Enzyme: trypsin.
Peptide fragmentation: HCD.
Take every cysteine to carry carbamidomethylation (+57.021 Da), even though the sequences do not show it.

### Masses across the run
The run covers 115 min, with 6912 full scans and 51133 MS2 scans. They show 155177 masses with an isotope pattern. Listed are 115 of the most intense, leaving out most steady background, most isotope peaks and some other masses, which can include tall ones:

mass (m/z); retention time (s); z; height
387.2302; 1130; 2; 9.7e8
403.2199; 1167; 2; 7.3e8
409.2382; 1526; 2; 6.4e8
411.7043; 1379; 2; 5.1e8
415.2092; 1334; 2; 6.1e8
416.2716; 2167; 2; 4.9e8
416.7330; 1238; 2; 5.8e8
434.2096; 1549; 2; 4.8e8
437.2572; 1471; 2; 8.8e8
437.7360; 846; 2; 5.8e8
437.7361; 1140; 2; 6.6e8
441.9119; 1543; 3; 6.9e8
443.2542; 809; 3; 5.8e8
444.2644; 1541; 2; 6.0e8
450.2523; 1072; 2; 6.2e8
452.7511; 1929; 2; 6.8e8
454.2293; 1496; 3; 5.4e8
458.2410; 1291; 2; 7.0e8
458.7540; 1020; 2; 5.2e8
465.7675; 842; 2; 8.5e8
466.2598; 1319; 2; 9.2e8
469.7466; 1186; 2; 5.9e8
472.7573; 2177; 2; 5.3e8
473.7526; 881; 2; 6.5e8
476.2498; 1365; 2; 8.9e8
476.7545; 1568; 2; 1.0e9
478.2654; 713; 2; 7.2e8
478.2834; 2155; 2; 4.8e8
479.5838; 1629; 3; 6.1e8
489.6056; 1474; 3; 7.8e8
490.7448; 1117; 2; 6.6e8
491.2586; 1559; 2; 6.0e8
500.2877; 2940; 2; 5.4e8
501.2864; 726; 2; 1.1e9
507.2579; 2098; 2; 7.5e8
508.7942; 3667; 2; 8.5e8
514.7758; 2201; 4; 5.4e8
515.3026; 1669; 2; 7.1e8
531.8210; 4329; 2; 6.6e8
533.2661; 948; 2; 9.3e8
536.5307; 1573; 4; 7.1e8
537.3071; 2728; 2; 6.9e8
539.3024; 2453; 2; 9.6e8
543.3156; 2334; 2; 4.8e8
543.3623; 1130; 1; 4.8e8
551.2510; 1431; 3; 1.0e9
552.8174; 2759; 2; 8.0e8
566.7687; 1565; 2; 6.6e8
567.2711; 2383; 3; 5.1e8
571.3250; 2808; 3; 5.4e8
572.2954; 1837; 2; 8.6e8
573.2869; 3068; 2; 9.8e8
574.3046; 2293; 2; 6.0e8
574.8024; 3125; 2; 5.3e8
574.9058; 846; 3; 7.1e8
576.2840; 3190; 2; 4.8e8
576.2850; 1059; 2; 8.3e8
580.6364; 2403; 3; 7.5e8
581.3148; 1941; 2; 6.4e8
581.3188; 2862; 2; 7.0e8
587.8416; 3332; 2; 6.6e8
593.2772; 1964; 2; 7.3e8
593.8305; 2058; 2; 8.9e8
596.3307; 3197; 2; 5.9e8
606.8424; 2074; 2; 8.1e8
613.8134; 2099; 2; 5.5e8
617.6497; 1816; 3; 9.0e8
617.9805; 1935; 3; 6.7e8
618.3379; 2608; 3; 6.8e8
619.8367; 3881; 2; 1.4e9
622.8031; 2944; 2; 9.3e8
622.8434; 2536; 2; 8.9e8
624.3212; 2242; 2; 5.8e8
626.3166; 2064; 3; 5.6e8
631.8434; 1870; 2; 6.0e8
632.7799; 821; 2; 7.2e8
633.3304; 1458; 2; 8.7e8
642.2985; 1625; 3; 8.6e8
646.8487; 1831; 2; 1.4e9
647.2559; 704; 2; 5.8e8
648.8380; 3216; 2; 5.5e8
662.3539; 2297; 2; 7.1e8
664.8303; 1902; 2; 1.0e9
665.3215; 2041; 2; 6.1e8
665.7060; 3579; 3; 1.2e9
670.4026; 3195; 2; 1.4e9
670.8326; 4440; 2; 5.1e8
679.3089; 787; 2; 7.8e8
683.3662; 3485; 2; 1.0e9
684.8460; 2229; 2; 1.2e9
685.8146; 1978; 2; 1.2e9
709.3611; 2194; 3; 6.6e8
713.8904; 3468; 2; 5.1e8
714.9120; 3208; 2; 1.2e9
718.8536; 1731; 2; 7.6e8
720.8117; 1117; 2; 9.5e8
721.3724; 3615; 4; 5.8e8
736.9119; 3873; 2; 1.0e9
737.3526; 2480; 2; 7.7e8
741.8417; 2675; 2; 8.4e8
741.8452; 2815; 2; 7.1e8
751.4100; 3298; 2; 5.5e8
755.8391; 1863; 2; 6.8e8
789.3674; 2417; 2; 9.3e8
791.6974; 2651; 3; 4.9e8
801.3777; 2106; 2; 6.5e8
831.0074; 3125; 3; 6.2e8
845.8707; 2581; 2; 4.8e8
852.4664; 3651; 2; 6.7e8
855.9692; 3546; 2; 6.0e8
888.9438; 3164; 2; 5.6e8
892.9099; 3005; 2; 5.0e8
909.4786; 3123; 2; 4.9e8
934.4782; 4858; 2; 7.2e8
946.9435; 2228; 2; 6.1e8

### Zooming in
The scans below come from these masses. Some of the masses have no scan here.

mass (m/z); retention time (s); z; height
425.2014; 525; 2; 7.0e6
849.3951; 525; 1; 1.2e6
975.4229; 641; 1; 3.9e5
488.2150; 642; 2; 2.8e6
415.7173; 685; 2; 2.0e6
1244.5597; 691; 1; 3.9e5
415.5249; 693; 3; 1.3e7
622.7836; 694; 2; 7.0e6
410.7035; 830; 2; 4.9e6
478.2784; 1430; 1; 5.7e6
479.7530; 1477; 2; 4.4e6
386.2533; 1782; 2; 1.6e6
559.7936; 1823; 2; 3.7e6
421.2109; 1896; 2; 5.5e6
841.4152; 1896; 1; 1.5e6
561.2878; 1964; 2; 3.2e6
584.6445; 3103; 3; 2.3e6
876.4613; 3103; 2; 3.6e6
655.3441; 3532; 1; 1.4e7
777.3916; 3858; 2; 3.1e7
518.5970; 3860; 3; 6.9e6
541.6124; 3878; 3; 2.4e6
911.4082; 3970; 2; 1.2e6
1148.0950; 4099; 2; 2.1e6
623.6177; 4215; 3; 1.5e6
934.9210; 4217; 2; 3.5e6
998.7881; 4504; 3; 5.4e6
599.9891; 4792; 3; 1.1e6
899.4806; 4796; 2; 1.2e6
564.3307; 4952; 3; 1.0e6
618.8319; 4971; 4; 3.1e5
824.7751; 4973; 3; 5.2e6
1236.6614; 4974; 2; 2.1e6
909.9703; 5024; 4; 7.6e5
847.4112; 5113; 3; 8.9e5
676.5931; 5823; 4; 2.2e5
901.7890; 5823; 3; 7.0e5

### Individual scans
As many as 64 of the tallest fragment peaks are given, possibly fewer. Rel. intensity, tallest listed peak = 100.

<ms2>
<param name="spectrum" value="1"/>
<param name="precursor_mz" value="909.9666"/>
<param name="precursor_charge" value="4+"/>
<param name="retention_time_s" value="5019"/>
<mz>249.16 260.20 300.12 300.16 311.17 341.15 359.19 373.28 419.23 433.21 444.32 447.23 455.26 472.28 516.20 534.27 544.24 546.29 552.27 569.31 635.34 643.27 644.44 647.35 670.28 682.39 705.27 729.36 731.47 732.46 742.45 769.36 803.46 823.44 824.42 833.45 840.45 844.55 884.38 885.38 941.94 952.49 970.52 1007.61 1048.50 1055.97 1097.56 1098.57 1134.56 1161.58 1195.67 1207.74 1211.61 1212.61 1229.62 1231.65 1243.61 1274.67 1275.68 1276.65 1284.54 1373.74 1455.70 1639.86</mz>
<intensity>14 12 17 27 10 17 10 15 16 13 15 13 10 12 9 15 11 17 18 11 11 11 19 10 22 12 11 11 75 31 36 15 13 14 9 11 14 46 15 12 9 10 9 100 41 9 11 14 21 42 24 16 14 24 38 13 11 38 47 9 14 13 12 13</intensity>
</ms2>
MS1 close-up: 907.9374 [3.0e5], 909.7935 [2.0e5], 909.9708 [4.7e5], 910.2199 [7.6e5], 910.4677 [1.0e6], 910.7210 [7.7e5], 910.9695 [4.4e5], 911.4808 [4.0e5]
Ions assigned: 260.20 y2, 373.28 y3, 444.32 y4, 644.44 y6, 731.47 y7, 844.55 y8, 1007.61 y9, 1207.74 y11, 1639.86 y15, 455.26 b6, 569.31 b7, 682.39 b8, 840.45 b10, 1229.62 b14, 552.27 b7-NH3, 823.44 b10-NH3, 970.52 b11-NH3, 1097.56 b13-H2O, 1098.57 b13-NH3, 1211.61 b14-H2O, 1212.61 b14-NH3, 341.15 int. PQD, 359.19 int. SSLA, 419.23 int. LGTF, 670.28 int. PQDSNQ
Top candidate: LGGLGGNLGTFGANPQDSNQVDTSETVYISSLALLK
Match confidence: high

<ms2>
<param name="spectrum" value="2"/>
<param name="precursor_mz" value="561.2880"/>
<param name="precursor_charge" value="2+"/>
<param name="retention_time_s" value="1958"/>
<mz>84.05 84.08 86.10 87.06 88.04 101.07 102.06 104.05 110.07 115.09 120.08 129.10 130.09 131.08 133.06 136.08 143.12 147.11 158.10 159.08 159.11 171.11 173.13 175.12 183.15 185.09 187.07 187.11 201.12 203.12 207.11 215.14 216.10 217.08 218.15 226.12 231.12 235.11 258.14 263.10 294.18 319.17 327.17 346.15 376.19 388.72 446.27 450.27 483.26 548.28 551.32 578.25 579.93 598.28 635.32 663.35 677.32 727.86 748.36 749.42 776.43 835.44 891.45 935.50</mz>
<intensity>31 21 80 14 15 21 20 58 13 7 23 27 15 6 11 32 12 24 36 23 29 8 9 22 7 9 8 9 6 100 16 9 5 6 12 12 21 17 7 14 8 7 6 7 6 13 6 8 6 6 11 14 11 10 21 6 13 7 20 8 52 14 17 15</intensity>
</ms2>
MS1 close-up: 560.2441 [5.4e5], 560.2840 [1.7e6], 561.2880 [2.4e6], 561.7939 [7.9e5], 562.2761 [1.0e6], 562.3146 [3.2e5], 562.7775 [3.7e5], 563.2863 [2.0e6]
Ions assigned: 147.11 y1, 294.18 y2, 450.27 y4, 551.32 y5, 776.43 y7, 388.72 y7^2+, 891.45 y8, 231.12 b2, 346.15 b3, 129.10 y1-H2O, 130.09 y1-NH3, 203.12 a2, 258.14 int. TGV, 327.17 int. PQT, 483.26 int. PQTGV, 84.05 imm(Q-NH3), 84.08 imm(K-NH3), 88.04 imm(D), 101.07 imm(Q), 104.05 imm(M), 120.08 imm(F)
Top candidate: MVDPQTGVFK
Match confidence: very high

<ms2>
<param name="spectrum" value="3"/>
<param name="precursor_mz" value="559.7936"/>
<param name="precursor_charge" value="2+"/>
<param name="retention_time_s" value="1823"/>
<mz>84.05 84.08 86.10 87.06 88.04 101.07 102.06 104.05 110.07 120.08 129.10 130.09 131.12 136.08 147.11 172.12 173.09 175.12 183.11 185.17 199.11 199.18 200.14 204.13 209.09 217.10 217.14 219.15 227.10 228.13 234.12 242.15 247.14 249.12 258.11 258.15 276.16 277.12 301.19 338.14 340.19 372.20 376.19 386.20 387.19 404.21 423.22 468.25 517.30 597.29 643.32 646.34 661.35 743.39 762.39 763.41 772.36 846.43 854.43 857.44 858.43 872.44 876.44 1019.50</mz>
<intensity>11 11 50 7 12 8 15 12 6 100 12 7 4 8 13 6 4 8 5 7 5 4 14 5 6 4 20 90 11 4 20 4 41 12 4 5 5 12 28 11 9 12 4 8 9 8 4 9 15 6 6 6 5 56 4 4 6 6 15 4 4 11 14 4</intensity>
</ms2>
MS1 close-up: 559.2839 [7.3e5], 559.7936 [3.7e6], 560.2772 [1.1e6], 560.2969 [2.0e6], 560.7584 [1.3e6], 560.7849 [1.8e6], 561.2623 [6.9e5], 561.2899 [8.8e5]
Ions assigned: 147.11 y1, 276.16 y2, 404.21 y3, 517.30 y4, 646.34 y5, 743.39 y6, 372.20 y6^2+, 872.44 y7, 1019.50 y8, 247.14 b2, 376.19 b3, 129.10 y1-H2O, 130.09 y1-NH3, 258.15 y2-H2O, 386.20 y3-H2O, 387.19 y3-NH3, 854.43 y7-H2O, 219.15 a2, 199.11 int. EP-CO, 209.09 int. EP-H2O, 227.10 int. EP, 242.15 int. LQ, 249.12 int. FE-CO, 258.11 int. QE, 277.12 int. FE, 340.19 int. PEL, 468.25 int. PELQ, 597.29 int. PELQE, 84.05 imm(E-H2O), 84.08 imm(K-NH3), 86.10 imm(L/I), 101.07 imm(Q), 102.06 imm(E), 120.08 imm(F)
Top candidate: VFEPELQEK
Match confidence: very high

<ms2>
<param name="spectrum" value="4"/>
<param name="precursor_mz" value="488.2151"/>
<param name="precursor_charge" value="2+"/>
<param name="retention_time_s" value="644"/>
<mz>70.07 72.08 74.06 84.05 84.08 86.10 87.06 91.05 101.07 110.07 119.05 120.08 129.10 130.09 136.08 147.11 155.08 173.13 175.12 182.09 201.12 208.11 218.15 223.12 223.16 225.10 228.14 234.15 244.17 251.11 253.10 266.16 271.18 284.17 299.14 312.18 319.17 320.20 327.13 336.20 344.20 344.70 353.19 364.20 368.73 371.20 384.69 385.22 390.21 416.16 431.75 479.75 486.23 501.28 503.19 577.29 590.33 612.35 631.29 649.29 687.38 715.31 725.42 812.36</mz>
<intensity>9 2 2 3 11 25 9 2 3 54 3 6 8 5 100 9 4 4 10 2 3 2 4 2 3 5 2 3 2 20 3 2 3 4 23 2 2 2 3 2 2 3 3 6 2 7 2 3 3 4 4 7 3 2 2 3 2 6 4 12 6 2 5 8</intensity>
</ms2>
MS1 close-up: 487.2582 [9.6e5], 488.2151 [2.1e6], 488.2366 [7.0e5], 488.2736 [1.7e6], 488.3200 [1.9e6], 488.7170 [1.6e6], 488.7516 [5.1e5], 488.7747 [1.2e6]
Ions assigned: 147.11 y1, 234.15 y2, 371.20 y3, 486.23 y4, 649.29 y5, 812.36 y6, 327.13 b2, 129.10 y1-H2O, 130.09 y1-NH3, 353.19 y3-H2O, 631.29 y5-H2O, 299.14 a2, 225.10 int. HS, 253.10 int. DH, 416.16 int. YDH, 503.19 int. YDHS, 84.08 imm(K-NH3), 110.07 imm(H), 136.08 imm(Y)
Top candidate: YYYDHSK
Match confidence: very high

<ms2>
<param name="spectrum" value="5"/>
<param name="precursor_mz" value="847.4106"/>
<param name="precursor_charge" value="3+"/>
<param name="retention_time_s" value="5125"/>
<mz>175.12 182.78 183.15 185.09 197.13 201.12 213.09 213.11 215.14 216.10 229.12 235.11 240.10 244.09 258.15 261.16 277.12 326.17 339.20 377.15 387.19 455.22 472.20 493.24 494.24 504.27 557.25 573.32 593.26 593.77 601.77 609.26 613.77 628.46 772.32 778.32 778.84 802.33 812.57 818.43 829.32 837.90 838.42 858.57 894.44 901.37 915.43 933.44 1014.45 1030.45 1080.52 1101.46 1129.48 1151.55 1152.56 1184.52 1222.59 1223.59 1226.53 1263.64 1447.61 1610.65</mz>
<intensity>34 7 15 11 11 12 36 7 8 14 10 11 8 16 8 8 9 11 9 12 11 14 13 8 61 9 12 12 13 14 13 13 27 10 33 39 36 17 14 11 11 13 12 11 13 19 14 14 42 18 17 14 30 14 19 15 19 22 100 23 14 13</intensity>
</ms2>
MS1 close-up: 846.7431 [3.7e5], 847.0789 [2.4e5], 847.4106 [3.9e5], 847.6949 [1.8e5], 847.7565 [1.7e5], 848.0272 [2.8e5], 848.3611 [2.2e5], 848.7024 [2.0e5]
Ions assigned: 504.27 y4, 818.43 y7, 933.44 y8, 1080.52 y9, 1151.55 y10, 1222.59 y11, 557.25 b5, 802.33 b7, 915.43 b8, 1030.45 b9, 1101.46 b10, 601.77 b11^2+, 258.15 y2-H2O, 387.19 y3-H2O, 1184.52 b11-H2O, 593.26 b11-NH3^2+, 1152.56 y10 isotope, 1223.59 y11 isotope
Top candidate: TGNFHNMIDATLAAFDNLSVEEK at M+3
Match confidence: very high

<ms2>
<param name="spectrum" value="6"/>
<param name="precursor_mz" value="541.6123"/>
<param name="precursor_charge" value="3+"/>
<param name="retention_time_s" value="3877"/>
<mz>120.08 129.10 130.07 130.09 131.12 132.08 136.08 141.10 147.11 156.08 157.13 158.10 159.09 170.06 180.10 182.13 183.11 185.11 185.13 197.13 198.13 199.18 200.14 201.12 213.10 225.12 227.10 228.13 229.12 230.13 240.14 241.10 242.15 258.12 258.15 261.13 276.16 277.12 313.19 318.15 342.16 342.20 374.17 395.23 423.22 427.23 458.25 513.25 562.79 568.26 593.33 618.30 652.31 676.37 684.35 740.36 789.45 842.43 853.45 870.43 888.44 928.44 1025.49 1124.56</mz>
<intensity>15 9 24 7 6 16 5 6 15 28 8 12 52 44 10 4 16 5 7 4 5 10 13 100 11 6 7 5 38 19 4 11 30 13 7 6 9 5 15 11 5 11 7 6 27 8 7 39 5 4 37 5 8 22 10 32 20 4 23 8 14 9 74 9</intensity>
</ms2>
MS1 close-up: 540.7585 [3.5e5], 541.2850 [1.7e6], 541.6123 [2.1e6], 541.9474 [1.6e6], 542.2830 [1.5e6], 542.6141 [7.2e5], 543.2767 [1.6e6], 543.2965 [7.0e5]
Ions assigned: 156.08 y1, 342.16 y2, 568.26 y4, 928.44 y7, 1025.49 y8, 513.25 y8^2+, 1124.56 y9, 562.79 y9^2+, 258.12 b2, 618.30 y10-NH3^2+, 230.13 a2, 313.19 int. ALQ, 458.25 int. PGFR, 684.35 int. PGFRPE, 120.08 imm(F), 159.09 imm(W)
Top candidate: WALQVPGFRPEWH
Match confidence: very high

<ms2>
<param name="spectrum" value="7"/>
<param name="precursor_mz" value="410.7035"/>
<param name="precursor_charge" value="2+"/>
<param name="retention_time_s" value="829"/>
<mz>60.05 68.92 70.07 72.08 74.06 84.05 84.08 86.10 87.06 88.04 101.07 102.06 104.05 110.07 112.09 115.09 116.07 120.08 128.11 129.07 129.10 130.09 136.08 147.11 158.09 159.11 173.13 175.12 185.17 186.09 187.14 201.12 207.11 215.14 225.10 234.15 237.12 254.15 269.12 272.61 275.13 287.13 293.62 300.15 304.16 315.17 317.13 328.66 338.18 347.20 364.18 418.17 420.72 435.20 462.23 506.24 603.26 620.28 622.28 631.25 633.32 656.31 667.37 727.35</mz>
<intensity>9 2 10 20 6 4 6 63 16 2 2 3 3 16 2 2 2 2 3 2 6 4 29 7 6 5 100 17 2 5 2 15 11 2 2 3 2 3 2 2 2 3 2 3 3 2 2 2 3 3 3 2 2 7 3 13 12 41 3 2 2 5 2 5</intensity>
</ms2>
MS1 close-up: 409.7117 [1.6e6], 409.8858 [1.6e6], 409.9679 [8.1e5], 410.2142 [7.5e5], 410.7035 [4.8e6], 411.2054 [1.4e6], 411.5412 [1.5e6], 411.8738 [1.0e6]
Ions assigned: 175.12 y1, 304.16 y2, 435.20 y3, 506.24 y4, 620.28 y5, 201.12 b2, 315.17 b3, 158.09 y1-NH3, 287.13 y2-NH3, 418.17 y3-NH3, 603.26 y5-NH3, 60.05 a1, 173.13 a2, 186.09 int. NA, 317.13 int. NAM, 84.05 imm(E-H2O), 86.10 imm(L/I), 87.06 imm(N), 102.06 imm(E), 104.05 imm(M), 112.09 imm(R-NH3)
Top candidate: SLNAMER
Match confidence: very high

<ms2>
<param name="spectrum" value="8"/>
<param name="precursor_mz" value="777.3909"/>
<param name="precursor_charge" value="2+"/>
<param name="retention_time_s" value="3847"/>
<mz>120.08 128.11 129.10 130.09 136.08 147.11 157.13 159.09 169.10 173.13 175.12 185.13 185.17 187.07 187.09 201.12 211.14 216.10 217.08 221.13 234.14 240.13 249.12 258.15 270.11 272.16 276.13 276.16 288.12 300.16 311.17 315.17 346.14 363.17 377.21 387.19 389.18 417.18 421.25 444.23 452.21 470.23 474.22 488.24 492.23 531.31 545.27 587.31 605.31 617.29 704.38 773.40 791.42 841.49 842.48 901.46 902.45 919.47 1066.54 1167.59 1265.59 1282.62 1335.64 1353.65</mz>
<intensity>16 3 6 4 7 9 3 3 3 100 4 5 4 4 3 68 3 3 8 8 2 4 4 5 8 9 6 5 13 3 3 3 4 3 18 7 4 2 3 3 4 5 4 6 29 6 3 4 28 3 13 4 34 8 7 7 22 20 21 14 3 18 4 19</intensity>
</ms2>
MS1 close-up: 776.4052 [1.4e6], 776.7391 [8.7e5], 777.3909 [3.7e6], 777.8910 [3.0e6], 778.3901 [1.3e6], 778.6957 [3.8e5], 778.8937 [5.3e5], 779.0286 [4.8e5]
Ions assigned: 147.11 y1, 377.21 y3, 492.23 y4, 605.31 y5, 704.38 y6, 791.42 y7, 919.47 y8, 1066.54 y9, 1167.59 y10, 1282.62 y11, 1353.65 y12, 201.12 b2, 272.16 b3, 387.19 b4, 488.24 b5, 129.10 y1-H2O, 130.09 y1-NH3, 258.15 y2-H2O, 474.22 y4-H2O, 587.31 y5-H2O, 901.46 y8-H2O, 902.45 y8-NH3, 1265.59 y11-NH3, 1335.64 y12-H2O, 470.23 b5-H2O, 617.29 b6-H2O, 173.13 a2, 157.13 int. LA-CO, 185.13 int. LA, 187.07 int. AD, 216.10 int. QS, 217.08 int. DT, 221.13 int. TF-CO, 249.12 int. TF, 270.11 int. ADT-H2O, 288.12 int. ADT, 300.16 int. LAD, 315.17 int. QSV, 363.17 int. FQS, 120.08 imm(F)
Top candidate: SLADTFQSVIDTEK
Match confidence: very high

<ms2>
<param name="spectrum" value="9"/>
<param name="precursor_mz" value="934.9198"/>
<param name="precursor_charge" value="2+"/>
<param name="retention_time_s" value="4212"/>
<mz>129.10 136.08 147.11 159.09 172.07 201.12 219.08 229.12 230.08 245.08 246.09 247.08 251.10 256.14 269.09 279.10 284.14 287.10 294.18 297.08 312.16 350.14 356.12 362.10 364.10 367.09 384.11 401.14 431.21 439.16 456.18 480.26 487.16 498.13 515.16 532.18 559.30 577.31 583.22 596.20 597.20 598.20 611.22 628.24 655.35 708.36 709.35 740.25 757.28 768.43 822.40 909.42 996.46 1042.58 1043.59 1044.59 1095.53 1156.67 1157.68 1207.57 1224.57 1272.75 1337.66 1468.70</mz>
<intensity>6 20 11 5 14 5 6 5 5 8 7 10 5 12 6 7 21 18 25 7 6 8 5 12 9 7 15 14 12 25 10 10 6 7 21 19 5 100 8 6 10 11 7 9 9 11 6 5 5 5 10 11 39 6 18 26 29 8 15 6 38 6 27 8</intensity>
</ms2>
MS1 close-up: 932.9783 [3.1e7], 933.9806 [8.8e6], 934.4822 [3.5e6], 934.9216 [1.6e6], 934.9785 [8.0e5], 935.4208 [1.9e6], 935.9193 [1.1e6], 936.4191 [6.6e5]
Ions assigned: 147.11 y1, 294.18 y2, 480.26 y3, 577.31 y4, 822.40 y6, 909.42 y7, 996.46 y8, 1095.53 y9, 1224.57 y10, 1337.66 y11, 1468.70 y12, 172.07 b2, 287.10 b3, 401.14 b4, 532.18 b5, 129.10 y1-H2O, 559.30 y4-H2O, 269.09 b3-H2O, 384.11 b4-NH3, 515.16 b5-NH3, 628.24 b6-NH3, 757.28 b7-NH3, 201.12 int. EV-CO, 229.12 int. EV, 230.08 int. DN, 246.09 int. NM, 256.14 int. PW-CO, 284.14 int. PW, 431.21 int. PWF, 159.09 imm(W)
Top candidate: NGDNMLEVSSNMPWFK
Match confidence: very high

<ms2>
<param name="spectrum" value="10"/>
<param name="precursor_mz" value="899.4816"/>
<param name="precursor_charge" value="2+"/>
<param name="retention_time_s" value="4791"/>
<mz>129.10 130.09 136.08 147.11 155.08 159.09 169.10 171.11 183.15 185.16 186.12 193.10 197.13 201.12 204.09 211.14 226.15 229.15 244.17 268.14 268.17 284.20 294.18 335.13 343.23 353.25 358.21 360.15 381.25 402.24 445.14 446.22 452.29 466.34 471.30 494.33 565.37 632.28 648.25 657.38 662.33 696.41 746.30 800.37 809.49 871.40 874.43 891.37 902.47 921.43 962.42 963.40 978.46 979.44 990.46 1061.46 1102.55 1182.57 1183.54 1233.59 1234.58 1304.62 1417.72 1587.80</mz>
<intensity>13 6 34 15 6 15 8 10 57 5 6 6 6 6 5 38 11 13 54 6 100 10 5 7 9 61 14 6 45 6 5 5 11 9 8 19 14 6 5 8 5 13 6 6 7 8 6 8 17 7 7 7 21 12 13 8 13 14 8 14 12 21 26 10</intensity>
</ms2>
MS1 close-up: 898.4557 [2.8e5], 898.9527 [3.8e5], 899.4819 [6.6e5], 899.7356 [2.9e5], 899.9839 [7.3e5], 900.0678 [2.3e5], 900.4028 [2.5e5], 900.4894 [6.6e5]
Ions assigned: 147.11 y1, 244.17 y2, 343.23 y3, 874.43 y7, 1102.55 y9, 1233.59 y10, 1304.62 y11, 1417.72 y12, 1587.80 y14, 211.14 b2, 268.17 b3, 381.25 b4, 494.33 b5, 565.37 b6, 696.41 b7, 809.49 b8, 129.10 y1-H2O, 130.09 y1-NH3, 226.15 y2-H2O, 183.15 a2, 353.25 a4, 466.34 a5, 171.11 int. LG, 197.13 int. VP, 284.20 int. LGI
Top candidate: PLGIIAMLDEECIVPK
Match confidence: very high

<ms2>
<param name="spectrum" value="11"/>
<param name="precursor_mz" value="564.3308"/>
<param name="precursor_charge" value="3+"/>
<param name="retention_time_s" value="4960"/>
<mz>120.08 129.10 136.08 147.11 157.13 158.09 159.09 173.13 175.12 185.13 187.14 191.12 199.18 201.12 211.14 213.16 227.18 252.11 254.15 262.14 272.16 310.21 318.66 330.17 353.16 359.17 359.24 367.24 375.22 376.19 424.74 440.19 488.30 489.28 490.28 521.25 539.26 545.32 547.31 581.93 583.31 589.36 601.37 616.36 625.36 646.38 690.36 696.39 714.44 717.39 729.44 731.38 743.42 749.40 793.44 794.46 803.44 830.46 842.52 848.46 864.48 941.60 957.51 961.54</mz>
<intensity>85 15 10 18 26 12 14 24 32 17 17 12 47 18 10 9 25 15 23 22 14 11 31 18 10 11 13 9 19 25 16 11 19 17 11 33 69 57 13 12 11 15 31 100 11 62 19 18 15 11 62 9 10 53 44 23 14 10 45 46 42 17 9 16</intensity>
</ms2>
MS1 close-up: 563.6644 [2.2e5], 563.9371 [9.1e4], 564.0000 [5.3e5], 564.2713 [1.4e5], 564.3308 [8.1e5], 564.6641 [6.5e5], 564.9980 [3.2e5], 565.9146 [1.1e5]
Ions assigned: 147.11 y1, 262.14 y2, 375.22 y3, 589.36 y5, 646.38 y6, 793.44 y7, 864.48 y8, 489.28 y9^2+, 227.18 b2, 129.10 y1-H2O, 310.21 b3-H2O, 625.36 b6-H2O, 696.39 b7-H2O, 199.18 a2, 254.15 int. SAI-H2O, 272.16 int. SAI, 330.17 int. TVE, 120.08 imm(F)
Top candidate: LLTVESAIAFGTLLDK
Match confidence: high
Probably mixed in: HNTSVPLVLLAWALR [z=3] - 175.12 y1, 252.11 b2, 353.16 b3, 359.24 y3, 440.19 b4, 539.26 b5, 545.32 y4, 616.36 y5, 729.44 y6, 749.40 b7, 842.52 y7, 848.46 b8, 941.60 y8

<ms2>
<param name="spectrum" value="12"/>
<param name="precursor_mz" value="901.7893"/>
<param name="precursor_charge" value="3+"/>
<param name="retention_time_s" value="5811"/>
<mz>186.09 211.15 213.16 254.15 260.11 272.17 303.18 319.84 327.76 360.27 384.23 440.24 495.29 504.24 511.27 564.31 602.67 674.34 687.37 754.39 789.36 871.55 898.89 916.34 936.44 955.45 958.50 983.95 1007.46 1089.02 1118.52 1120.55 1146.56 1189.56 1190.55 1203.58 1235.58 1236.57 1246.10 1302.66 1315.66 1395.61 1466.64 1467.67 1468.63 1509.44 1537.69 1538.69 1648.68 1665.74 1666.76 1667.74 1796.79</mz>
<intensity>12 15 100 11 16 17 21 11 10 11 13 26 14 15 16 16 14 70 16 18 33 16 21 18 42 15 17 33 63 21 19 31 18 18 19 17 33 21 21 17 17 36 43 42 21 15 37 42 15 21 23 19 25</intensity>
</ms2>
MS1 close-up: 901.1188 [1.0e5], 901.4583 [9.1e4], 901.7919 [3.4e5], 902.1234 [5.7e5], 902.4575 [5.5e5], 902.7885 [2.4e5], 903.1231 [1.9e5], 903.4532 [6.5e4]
Ions assigned: 303.18 y2, 440.24 y3, 511.27 y4, 674.34 y5, 789.36 y6, 936.44 y7, 1007.46 y8, 504.24 y8^2+, 1120.55 y9, 1235.58 y10, 1395.61 y11, 1466.64 y12, 1537.69 y13, 1665.74 y14, 1796.79 y15, 898.89 y15^2+, 955.45 y16^2+, 983.95 y17^2+, 1089.02 y19^2+, 1189.56 y22^2+, 1246.10 y23^2+, 213.16 b2, 260.11 int. MQ, 1538.69 y13 isotope, 1666.76 y14 isotope
Top candidate: LVLSGGPLGLMQAACDIAFDYAHQR
Match confidence: very high

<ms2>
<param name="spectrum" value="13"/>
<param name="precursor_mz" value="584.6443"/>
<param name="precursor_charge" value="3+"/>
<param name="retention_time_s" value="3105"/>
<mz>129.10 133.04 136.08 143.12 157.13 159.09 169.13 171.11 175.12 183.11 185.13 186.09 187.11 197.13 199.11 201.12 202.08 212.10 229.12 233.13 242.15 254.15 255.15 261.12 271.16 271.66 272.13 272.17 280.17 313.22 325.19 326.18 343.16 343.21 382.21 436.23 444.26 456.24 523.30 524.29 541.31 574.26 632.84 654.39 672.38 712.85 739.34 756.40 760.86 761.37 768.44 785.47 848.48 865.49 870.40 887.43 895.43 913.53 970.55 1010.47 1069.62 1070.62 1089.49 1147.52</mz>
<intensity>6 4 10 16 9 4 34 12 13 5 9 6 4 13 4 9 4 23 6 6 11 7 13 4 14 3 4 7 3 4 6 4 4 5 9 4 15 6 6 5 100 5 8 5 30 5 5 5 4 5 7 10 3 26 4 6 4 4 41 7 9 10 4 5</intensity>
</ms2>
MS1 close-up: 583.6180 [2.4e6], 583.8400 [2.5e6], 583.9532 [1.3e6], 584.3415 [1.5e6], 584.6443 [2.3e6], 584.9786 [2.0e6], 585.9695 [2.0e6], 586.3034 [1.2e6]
Ions assigned: 175.12 y1, 272.17 y2, 343.21 y3, 444.26 y4, 541.31 y5, 271.16 y5^2+, 654.39 y6, 768.44 y7, 865.49 y8, 185.13 b2, 242.15 b3, 456.24 b5, 756.40 b8, 887.43 b9, 255.15 y2-NH3, 326.18 y3-NH3, 523.30 y5-H2O, 524.29 y5-NH3, 870.40 b9-NH3, 157.13 a2, 171.11 int. PT-CO, 187.11 int. VS, 199.11 int. PT, 202.08 int. SN, 212.10 int. PN, 272.13 int. GVD, 325.19 int. PNI, 343.16 int. AGVD
Top candidate: LAGVDVSNMPNIPTAPR
Match confidence: very high

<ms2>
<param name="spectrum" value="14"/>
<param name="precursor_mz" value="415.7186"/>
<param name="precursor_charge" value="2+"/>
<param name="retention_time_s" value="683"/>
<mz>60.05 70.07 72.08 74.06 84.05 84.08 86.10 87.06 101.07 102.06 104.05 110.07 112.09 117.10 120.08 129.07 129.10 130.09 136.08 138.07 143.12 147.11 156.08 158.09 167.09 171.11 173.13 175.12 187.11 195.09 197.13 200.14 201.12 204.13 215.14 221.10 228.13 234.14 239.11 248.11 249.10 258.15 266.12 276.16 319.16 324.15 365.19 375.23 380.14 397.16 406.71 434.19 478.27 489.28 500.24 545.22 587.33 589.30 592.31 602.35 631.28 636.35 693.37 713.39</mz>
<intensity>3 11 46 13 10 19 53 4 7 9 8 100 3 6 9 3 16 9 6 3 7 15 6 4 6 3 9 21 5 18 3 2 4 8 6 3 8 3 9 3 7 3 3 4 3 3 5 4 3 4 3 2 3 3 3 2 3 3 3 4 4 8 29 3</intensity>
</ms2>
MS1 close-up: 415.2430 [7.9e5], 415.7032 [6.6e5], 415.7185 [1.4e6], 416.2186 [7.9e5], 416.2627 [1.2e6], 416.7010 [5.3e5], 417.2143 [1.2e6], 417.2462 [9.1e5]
Ions assigned: 175.12 y1, 489.28 y4, 636.35 y5, 693.37 y6, 195.09 b2, 158.09 y1-NH3, 324.15 b3-H2O, 167.09 a2, 406.71 p-H2O^2+, 173.13 int. SI-CO, 201.12 int. SI, 60.05 imm(S), 86.10 imm(L/I), 87.06 imm(N), 110.07 imm(H), 112.09 imm(R-NH3), 120.08 imm(F)
Top candidate: HGFNSIR
Match confidence: very high

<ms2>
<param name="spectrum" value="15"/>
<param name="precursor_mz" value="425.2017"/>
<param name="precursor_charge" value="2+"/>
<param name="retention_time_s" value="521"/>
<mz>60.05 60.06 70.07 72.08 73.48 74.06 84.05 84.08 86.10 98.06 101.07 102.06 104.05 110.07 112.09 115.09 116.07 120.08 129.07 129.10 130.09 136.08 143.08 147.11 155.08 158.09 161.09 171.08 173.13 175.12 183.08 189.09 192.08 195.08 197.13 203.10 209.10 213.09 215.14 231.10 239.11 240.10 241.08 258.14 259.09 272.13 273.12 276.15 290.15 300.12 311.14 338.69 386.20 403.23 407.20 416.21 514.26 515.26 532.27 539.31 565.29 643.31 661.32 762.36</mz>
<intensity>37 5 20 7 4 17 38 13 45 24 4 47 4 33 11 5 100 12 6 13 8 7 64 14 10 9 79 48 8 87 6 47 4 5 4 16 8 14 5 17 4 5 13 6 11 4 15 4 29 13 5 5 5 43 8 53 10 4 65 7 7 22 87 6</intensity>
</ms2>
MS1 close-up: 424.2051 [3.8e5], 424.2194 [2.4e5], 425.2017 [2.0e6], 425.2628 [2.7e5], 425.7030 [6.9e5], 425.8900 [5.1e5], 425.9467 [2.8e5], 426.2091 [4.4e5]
Ions assigned: 147.11 y1, 403.23 y3, 532.27 y4, 661.32 y5, 189.09 b2, 129.10 y1-H2O, 130.09 y1-NH3, 258.14 y2-NH3, 386.20 y3-NH3, 514.26 y4-H2O, 643.31 y5-H2O, 171.08 b2-H2O, 300.12 b3-H2O, 74.06 a1, 161.09 a2, 60.05 imm(S), 84.05 imm(E-H2O), 84.08 imm(K-NH3), 101.07 imm(Q), 102.06 imm(E)
Top candidate: TSEEQQK
Match confidence: high

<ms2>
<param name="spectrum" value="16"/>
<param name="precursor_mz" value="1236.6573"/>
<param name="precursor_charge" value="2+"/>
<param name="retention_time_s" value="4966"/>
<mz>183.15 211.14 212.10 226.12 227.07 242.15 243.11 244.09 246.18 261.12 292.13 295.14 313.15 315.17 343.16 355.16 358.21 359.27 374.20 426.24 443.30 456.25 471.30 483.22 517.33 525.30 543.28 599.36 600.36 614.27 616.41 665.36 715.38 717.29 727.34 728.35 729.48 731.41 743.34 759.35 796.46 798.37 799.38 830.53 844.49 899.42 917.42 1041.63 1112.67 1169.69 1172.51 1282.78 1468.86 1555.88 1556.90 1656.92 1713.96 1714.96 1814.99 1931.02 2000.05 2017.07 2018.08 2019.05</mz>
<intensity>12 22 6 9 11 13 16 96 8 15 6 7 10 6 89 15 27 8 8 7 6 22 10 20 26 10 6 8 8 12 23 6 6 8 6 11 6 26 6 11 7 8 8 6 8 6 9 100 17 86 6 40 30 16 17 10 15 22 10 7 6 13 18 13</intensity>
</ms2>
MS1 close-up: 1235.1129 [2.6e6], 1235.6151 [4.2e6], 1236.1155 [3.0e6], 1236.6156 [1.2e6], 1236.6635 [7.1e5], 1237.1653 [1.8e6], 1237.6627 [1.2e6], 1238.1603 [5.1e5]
Ions assigned: 246.18 y2, 359.27 y3, 517.33 y5, 616.41 y6, 729.48 y7, 830.53 y8, 1041.63 y10, 1112.67 y11, 1169.69 y12, 1282.78 y13, 1468.86 y14, 1555.88 y15, 1656.92 y16, 1713.96 y17, 1814.99 y18, 2017.07 y20, 244.09 b2, 343.16 b3, 456.25 b4, 543.28 b5, 759.35 b7, 917.42 b9, 2000.05 y20-NH3, 227.07 b2-NH3, 315.17 a3, 212.10 int. PN, 226.12 int. GAP, 242.15 int. LGA, 295.14 int. PNT-H2O, 313.15 int. PNT, 426.24 int. PNTI, 525.30 int. PNTIV, 1714.96 y17 isotope, 2018.08 y20 isotope
Top candidate: DQVISDTGTSWLGAPNTIVSAIVK
Match confidence: very high

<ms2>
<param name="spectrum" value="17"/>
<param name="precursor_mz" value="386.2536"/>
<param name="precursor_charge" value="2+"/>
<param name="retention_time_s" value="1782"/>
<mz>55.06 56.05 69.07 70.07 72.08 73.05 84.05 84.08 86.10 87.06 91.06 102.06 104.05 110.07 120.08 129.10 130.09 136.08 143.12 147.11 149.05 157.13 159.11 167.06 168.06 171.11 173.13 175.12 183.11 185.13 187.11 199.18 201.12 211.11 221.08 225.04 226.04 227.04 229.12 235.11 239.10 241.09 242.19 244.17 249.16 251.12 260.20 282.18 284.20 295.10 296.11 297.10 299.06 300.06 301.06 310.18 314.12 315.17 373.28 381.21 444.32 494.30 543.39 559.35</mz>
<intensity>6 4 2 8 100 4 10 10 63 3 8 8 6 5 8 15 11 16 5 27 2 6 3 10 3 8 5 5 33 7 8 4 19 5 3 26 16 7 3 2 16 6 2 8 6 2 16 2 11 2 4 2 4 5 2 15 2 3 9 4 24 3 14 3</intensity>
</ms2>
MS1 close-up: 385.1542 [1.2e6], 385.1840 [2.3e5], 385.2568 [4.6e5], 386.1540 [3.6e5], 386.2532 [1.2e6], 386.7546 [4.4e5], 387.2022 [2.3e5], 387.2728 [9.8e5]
Ions assigned: 147.11 y1, 260.20 y2, 373.28 y3, 444.32 y4, 543.39 y5, 229.12 b2, 129.10 y1-H2O, 130.09 y1-NH3, 242.19 y2-H2O, 211.11 b2-H2O, 310.18 b3-H2O, 381.21 b4-H2O, 494.30 b5-H2O, 102.06 a1, 201.12 a2, 143.12 int. VA-CO, 157.13 int. AL-CO, 171.11 int. VA, 185.13 int. AL, 284.20 int. VAL, 72.08 imm(V), 84.05 imm(E-H2O), 84.08 imm(K-NH3), 86.10 imm(L/I)
Top candidate: EVVALIK
Match confidence: very high

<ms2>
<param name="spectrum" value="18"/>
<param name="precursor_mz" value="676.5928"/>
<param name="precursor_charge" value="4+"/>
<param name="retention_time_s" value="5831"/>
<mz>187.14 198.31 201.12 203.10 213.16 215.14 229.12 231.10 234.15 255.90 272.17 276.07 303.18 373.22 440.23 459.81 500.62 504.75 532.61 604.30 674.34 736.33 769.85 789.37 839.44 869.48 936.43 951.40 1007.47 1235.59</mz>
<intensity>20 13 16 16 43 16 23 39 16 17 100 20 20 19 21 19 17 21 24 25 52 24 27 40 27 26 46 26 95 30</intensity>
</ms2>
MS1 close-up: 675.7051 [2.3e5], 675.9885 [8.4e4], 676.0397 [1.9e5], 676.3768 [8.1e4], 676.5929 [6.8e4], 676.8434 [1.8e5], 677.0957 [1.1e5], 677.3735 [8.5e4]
Same neutral mass as scan 12, in a different charge state and at about the same time. Shared peaks include scan 12's b2, y2, y3, y5, y6, y7, y8 and y10.
Ions assigned: 303.18 y2, 440.23 y3, 674.34 y5, 789.37 y6, 936.43 y7, 1007.47 y8, 1235.59 y10, 213.16 b2
Top candidate: LVLSGGPLGLMQAACDIAFDYAHQR
Match confidence: high

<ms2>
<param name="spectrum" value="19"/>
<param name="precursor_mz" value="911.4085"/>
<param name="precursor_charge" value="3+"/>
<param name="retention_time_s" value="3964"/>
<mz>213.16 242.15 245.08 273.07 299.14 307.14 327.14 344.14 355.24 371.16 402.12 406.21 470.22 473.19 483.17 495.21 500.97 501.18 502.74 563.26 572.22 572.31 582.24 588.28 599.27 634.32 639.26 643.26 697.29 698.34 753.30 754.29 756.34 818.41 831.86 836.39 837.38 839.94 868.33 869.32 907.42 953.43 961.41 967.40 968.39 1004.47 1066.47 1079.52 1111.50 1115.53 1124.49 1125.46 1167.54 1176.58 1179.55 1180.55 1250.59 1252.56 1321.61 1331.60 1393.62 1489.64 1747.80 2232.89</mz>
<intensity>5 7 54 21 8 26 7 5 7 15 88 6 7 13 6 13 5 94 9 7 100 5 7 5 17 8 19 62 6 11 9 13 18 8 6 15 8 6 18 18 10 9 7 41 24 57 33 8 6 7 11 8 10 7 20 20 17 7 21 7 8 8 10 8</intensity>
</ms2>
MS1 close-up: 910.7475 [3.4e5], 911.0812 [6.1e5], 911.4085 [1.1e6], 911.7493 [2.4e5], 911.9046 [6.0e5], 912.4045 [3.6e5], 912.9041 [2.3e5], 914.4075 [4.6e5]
Ions assigned: 307.14 y2, 406.21 y3, 634.32 y5, 836.39 y7, 907.42 y8, 1004.47 y9, 502.74 y9^2+, 1167.54 y10, 213.16 b2, 588.28 b5, 1125.46 b9
Top candidate: IVDEMCVN(deam)YIYYYPASDVEVCK at M+1
Match confidence: low
Other contenders: IVDEMCVNYIYYYPASDVEVCK at M+2 [very low]
A deamidated peptide is hard to tell from a heavier isotope of the unmodified one.

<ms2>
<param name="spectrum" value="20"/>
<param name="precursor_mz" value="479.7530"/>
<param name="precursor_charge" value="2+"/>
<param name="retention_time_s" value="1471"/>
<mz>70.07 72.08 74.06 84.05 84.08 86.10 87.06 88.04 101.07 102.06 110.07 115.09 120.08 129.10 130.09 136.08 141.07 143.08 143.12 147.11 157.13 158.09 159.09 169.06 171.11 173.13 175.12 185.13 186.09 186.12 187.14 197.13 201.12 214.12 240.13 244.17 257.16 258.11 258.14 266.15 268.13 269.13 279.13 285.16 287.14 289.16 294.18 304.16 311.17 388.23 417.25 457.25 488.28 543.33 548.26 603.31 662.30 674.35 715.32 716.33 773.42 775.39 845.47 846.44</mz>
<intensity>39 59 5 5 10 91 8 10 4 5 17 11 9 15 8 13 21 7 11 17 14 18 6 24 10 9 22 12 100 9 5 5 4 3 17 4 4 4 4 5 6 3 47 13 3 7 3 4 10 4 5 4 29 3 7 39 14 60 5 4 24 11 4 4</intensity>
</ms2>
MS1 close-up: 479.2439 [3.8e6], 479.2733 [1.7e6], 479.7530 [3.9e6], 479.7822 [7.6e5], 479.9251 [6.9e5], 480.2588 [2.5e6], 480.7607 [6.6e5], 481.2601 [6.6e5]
Ions assigned: 175.12 y1, 304.16 y2, 417.25 y3, 488.28 y4, 603.31 y5, 674.35 y6, 773.42 y7, 186.09 b2, 285.16 b3, 287.14 y2-NH3, 169.06 b2-NH3, 268.13 b3-NH3, 158.09 a2, 257.16 a3, 143.12 int. VA-CO, 157.13 int. AL-CO, 171.11 int. VA, 185.13 int. AL, 186.12 int. NV-CO, 214.12 int. NV, 258.11 int. ADA, 72.08 imm(V), 84.05 imm(E-H2O), 86.10 imm(L/I), 87.06 imm(N), 88.04 imm(D), 102.06 imm(E)
Top candidate: ANVADALER
Match confidence: very high

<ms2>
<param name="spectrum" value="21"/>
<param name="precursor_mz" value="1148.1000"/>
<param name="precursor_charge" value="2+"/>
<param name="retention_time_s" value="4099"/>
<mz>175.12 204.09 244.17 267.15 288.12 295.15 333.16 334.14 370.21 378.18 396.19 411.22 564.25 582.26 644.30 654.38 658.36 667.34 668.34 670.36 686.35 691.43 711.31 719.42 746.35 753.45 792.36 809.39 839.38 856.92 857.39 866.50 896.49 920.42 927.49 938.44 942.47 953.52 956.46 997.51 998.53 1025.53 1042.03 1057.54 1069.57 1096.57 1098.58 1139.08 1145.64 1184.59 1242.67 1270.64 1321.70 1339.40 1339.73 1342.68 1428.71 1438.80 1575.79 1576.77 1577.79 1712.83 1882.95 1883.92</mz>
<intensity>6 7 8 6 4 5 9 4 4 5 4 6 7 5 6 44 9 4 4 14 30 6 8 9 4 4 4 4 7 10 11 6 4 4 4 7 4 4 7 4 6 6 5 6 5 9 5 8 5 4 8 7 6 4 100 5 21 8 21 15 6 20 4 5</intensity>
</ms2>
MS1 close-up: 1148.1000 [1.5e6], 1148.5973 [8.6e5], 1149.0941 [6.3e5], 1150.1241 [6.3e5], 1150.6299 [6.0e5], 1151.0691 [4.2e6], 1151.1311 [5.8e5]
Ions assigned: 244.17 y2, 654.38 y6, 753.45 y7, 1145.64 y11, 1242.67 y12, 1339.73 y13, 670.36 y13^2+, 1438.80 y14, 295.15 b2, 396.19 b3, 582.26 b5, 857.39 b7, 956.46 b8, 1321.70 y13-H2O, 1882.95 y18-NH3, 378.18 b3-H2O, 564.25 b5-H2O, 711.31 b6-H2O, 839.38 b7-H2O, 938.44 b8-H2O, 267.15 a2, 1139.08 p-H2O^2+, 288.12 int. TEG, 333.16 int. GFQ, 334.14 int. EGF, 411.22 int. PIEA
Top candidate: FFTEGFQVPPGATYVPIEAPK
Match confidence: high

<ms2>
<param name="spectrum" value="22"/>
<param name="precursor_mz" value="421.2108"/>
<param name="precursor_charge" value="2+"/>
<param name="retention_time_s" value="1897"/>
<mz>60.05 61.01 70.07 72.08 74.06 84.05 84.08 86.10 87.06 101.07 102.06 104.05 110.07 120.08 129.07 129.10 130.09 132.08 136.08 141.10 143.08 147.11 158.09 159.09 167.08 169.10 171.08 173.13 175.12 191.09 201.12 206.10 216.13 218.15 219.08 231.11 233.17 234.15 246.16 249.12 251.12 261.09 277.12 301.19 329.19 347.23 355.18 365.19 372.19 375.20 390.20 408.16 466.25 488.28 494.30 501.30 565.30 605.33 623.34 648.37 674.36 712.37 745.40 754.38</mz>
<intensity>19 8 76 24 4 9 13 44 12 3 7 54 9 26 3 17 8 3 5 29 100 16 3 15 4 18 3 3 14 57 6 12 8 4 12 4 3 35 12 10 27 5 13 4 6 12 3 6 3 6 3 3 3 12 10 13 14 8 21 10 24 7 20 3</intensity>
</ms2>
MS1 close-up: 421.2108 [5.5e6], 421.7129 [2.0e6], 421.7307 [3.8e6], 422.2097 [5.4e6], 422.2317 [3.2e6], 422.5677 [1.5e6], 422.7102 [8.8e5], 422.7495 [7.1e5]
Ions assigned: 147.11 y1, 234.15 y2, 347.23 y3, 494.30 y4, 623.34 y5, 754.38 y6, 219.08 b2, 129.10 y1-H2O, 130.09 y1-NH3, 216.13 y2-H2O, 605.33 y5-H2O, 60.05 a1, 191.09 a2, 372.19 int. EFL-H2O, 390.20 int. EFL, 408.16 int. MEF, 84.05 imm(E-H2O), 84.08 imm(K-NH3), 86.10 imm(L/I), 102.06 imm(E), 104.05 imm(M), 120.08 imm(F)
Top candidate: SMEFLSK
Match confidence: very high

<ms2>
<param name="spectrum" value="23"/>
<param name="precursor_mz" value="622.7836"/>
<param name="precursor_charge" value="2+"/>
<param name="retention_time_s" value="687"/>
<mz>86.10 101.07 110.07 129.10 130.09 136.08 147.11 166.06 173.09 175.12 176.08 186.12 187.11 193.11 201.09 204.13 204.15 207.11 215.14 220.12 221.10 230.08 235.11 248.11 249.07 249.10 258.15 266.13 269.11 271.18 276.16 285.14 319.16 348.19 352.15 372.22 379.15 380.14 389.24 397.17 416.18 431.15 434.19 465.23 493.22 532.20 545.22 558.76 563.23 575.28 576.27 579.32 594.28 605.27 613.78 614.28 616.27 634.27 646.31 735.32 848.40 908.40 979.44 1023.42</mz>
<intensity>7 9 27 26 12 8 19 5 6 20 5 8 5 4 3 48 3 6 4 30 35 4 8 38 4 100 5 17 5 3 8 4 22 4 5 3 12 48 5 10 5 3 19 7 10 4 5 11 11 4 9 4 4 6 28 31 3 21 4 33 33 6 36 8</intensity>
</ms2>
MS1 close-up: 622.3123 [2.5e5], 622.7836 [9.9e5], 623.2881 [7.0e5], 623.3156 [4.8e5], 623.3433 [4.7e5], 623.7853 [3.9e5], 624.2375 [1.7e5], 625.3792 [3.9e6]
Ions assigned: 147.11 y1, 204.13 y2, 319.16 y3, 434.19 y4, 563.23 y5, 634.27 y6, 735.32 y7, 848.40 y8, 979.44 y9, 558.76 y10^2+, 266.13 b2, 397.17 b3, 129.10 y1-H2O, 130.09 y1-NH3, 186.12 y2-H2O, 187.11 y2-NH3, 416.18 y4-H2O, 545.22 y5-H2O, 248.11 b2-H2O, 249.10 b2-NH3, 379.15 b3-H2O, 380.14 b3-NH3, 493.22 b4-NH3, 594.28 b5-NH3, 908.40 b8-H2O, 1023.42 b9-H2O, 101.07 a1, 613.78 p-H2O^2+, 173.09 int. TA, 201.09 int. AE, 215.14 int. LT, 269.11 int. HM, 86.10 imm(L/I), 110.07 imm(H), 614.28 p-H2O^2+ isotope
Top candidate: QHMLTAEDDGK
Match confidence: very high

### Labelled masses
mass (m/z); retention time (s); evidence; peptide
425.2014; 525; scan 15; TSEEQQK
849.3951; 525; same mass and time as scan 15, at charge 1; TSEEQQK
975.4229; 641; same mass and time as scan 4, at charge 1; YYYDHSK
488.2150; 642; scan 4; YYYDHSK
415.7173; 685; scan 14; HGFNSIR
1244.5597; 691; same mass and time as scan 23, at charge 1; QHMLTAEDDGK
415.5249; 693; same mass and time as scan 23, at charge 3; QHMLTAEDDGK
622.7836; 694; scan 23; QHMLTAEDDGK
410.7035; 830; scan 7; SLNAMER
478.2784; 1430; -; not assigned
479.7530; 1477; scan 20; ANVADALER
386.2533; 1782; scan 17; EVVALIK
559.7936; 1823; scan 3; VFEPELQEK
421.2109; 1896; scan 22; SMEFLSK
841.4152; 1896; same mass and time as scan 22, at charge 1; SMEFLSK
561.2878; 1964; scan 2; MVDPQTGVFK
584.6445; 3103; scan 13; LAGVDVSNMPNIPTAPR
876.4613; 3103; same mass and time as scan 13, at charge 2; LAGVDVSNMPNIPTAPR
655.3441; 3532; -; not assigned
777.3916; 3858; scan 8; SLADTFQSVIDTEK
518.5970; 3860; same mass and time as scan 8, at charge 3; SLADTFQSVIDTEK
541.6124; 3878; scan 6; WALQVPGFRPEWH
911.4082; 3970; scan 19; IVDEMCVN(deam)YIYYYPASDVEVCK at M+1 (uncertain)
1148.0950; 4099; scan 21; FFTEGFQVPPGATYVPIEAPK
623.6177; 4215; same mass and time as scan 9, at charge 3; NGDNMLEVSSNMPWFK
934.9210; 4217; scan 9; NGDNMLEVSSNMPWFK
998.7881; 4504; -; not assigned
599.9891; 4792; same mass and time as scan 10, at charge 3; PLGIIAMLDEECIVPK
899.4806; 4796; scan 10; PLGIIAMLDEECIVPK
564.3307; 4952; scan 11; LLTVESAIAFGTLLDK
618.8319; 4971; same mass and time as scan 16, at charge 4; DQVISDTGTSWLGAPNTIVSAIVK
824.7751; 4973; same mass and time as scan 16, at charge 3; DQVISDTGTSWLGAPNTIVSAIVK
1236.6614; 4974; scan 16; DQVISDTGTSWLGAPNTIVSAIVK
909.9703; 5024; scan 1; LGGLGGNLGTFGANPQDSNQVDTSETVYISSLALLK
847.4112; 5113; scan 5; TGNFHNMIDATLAAFDNLSVEEK at M+3
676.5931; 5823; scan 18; LVLSGGPLGLMQAACDIAFDYAHQR
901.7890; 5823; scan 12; LVLSGGPLGLMQAACDIAFDYAHQR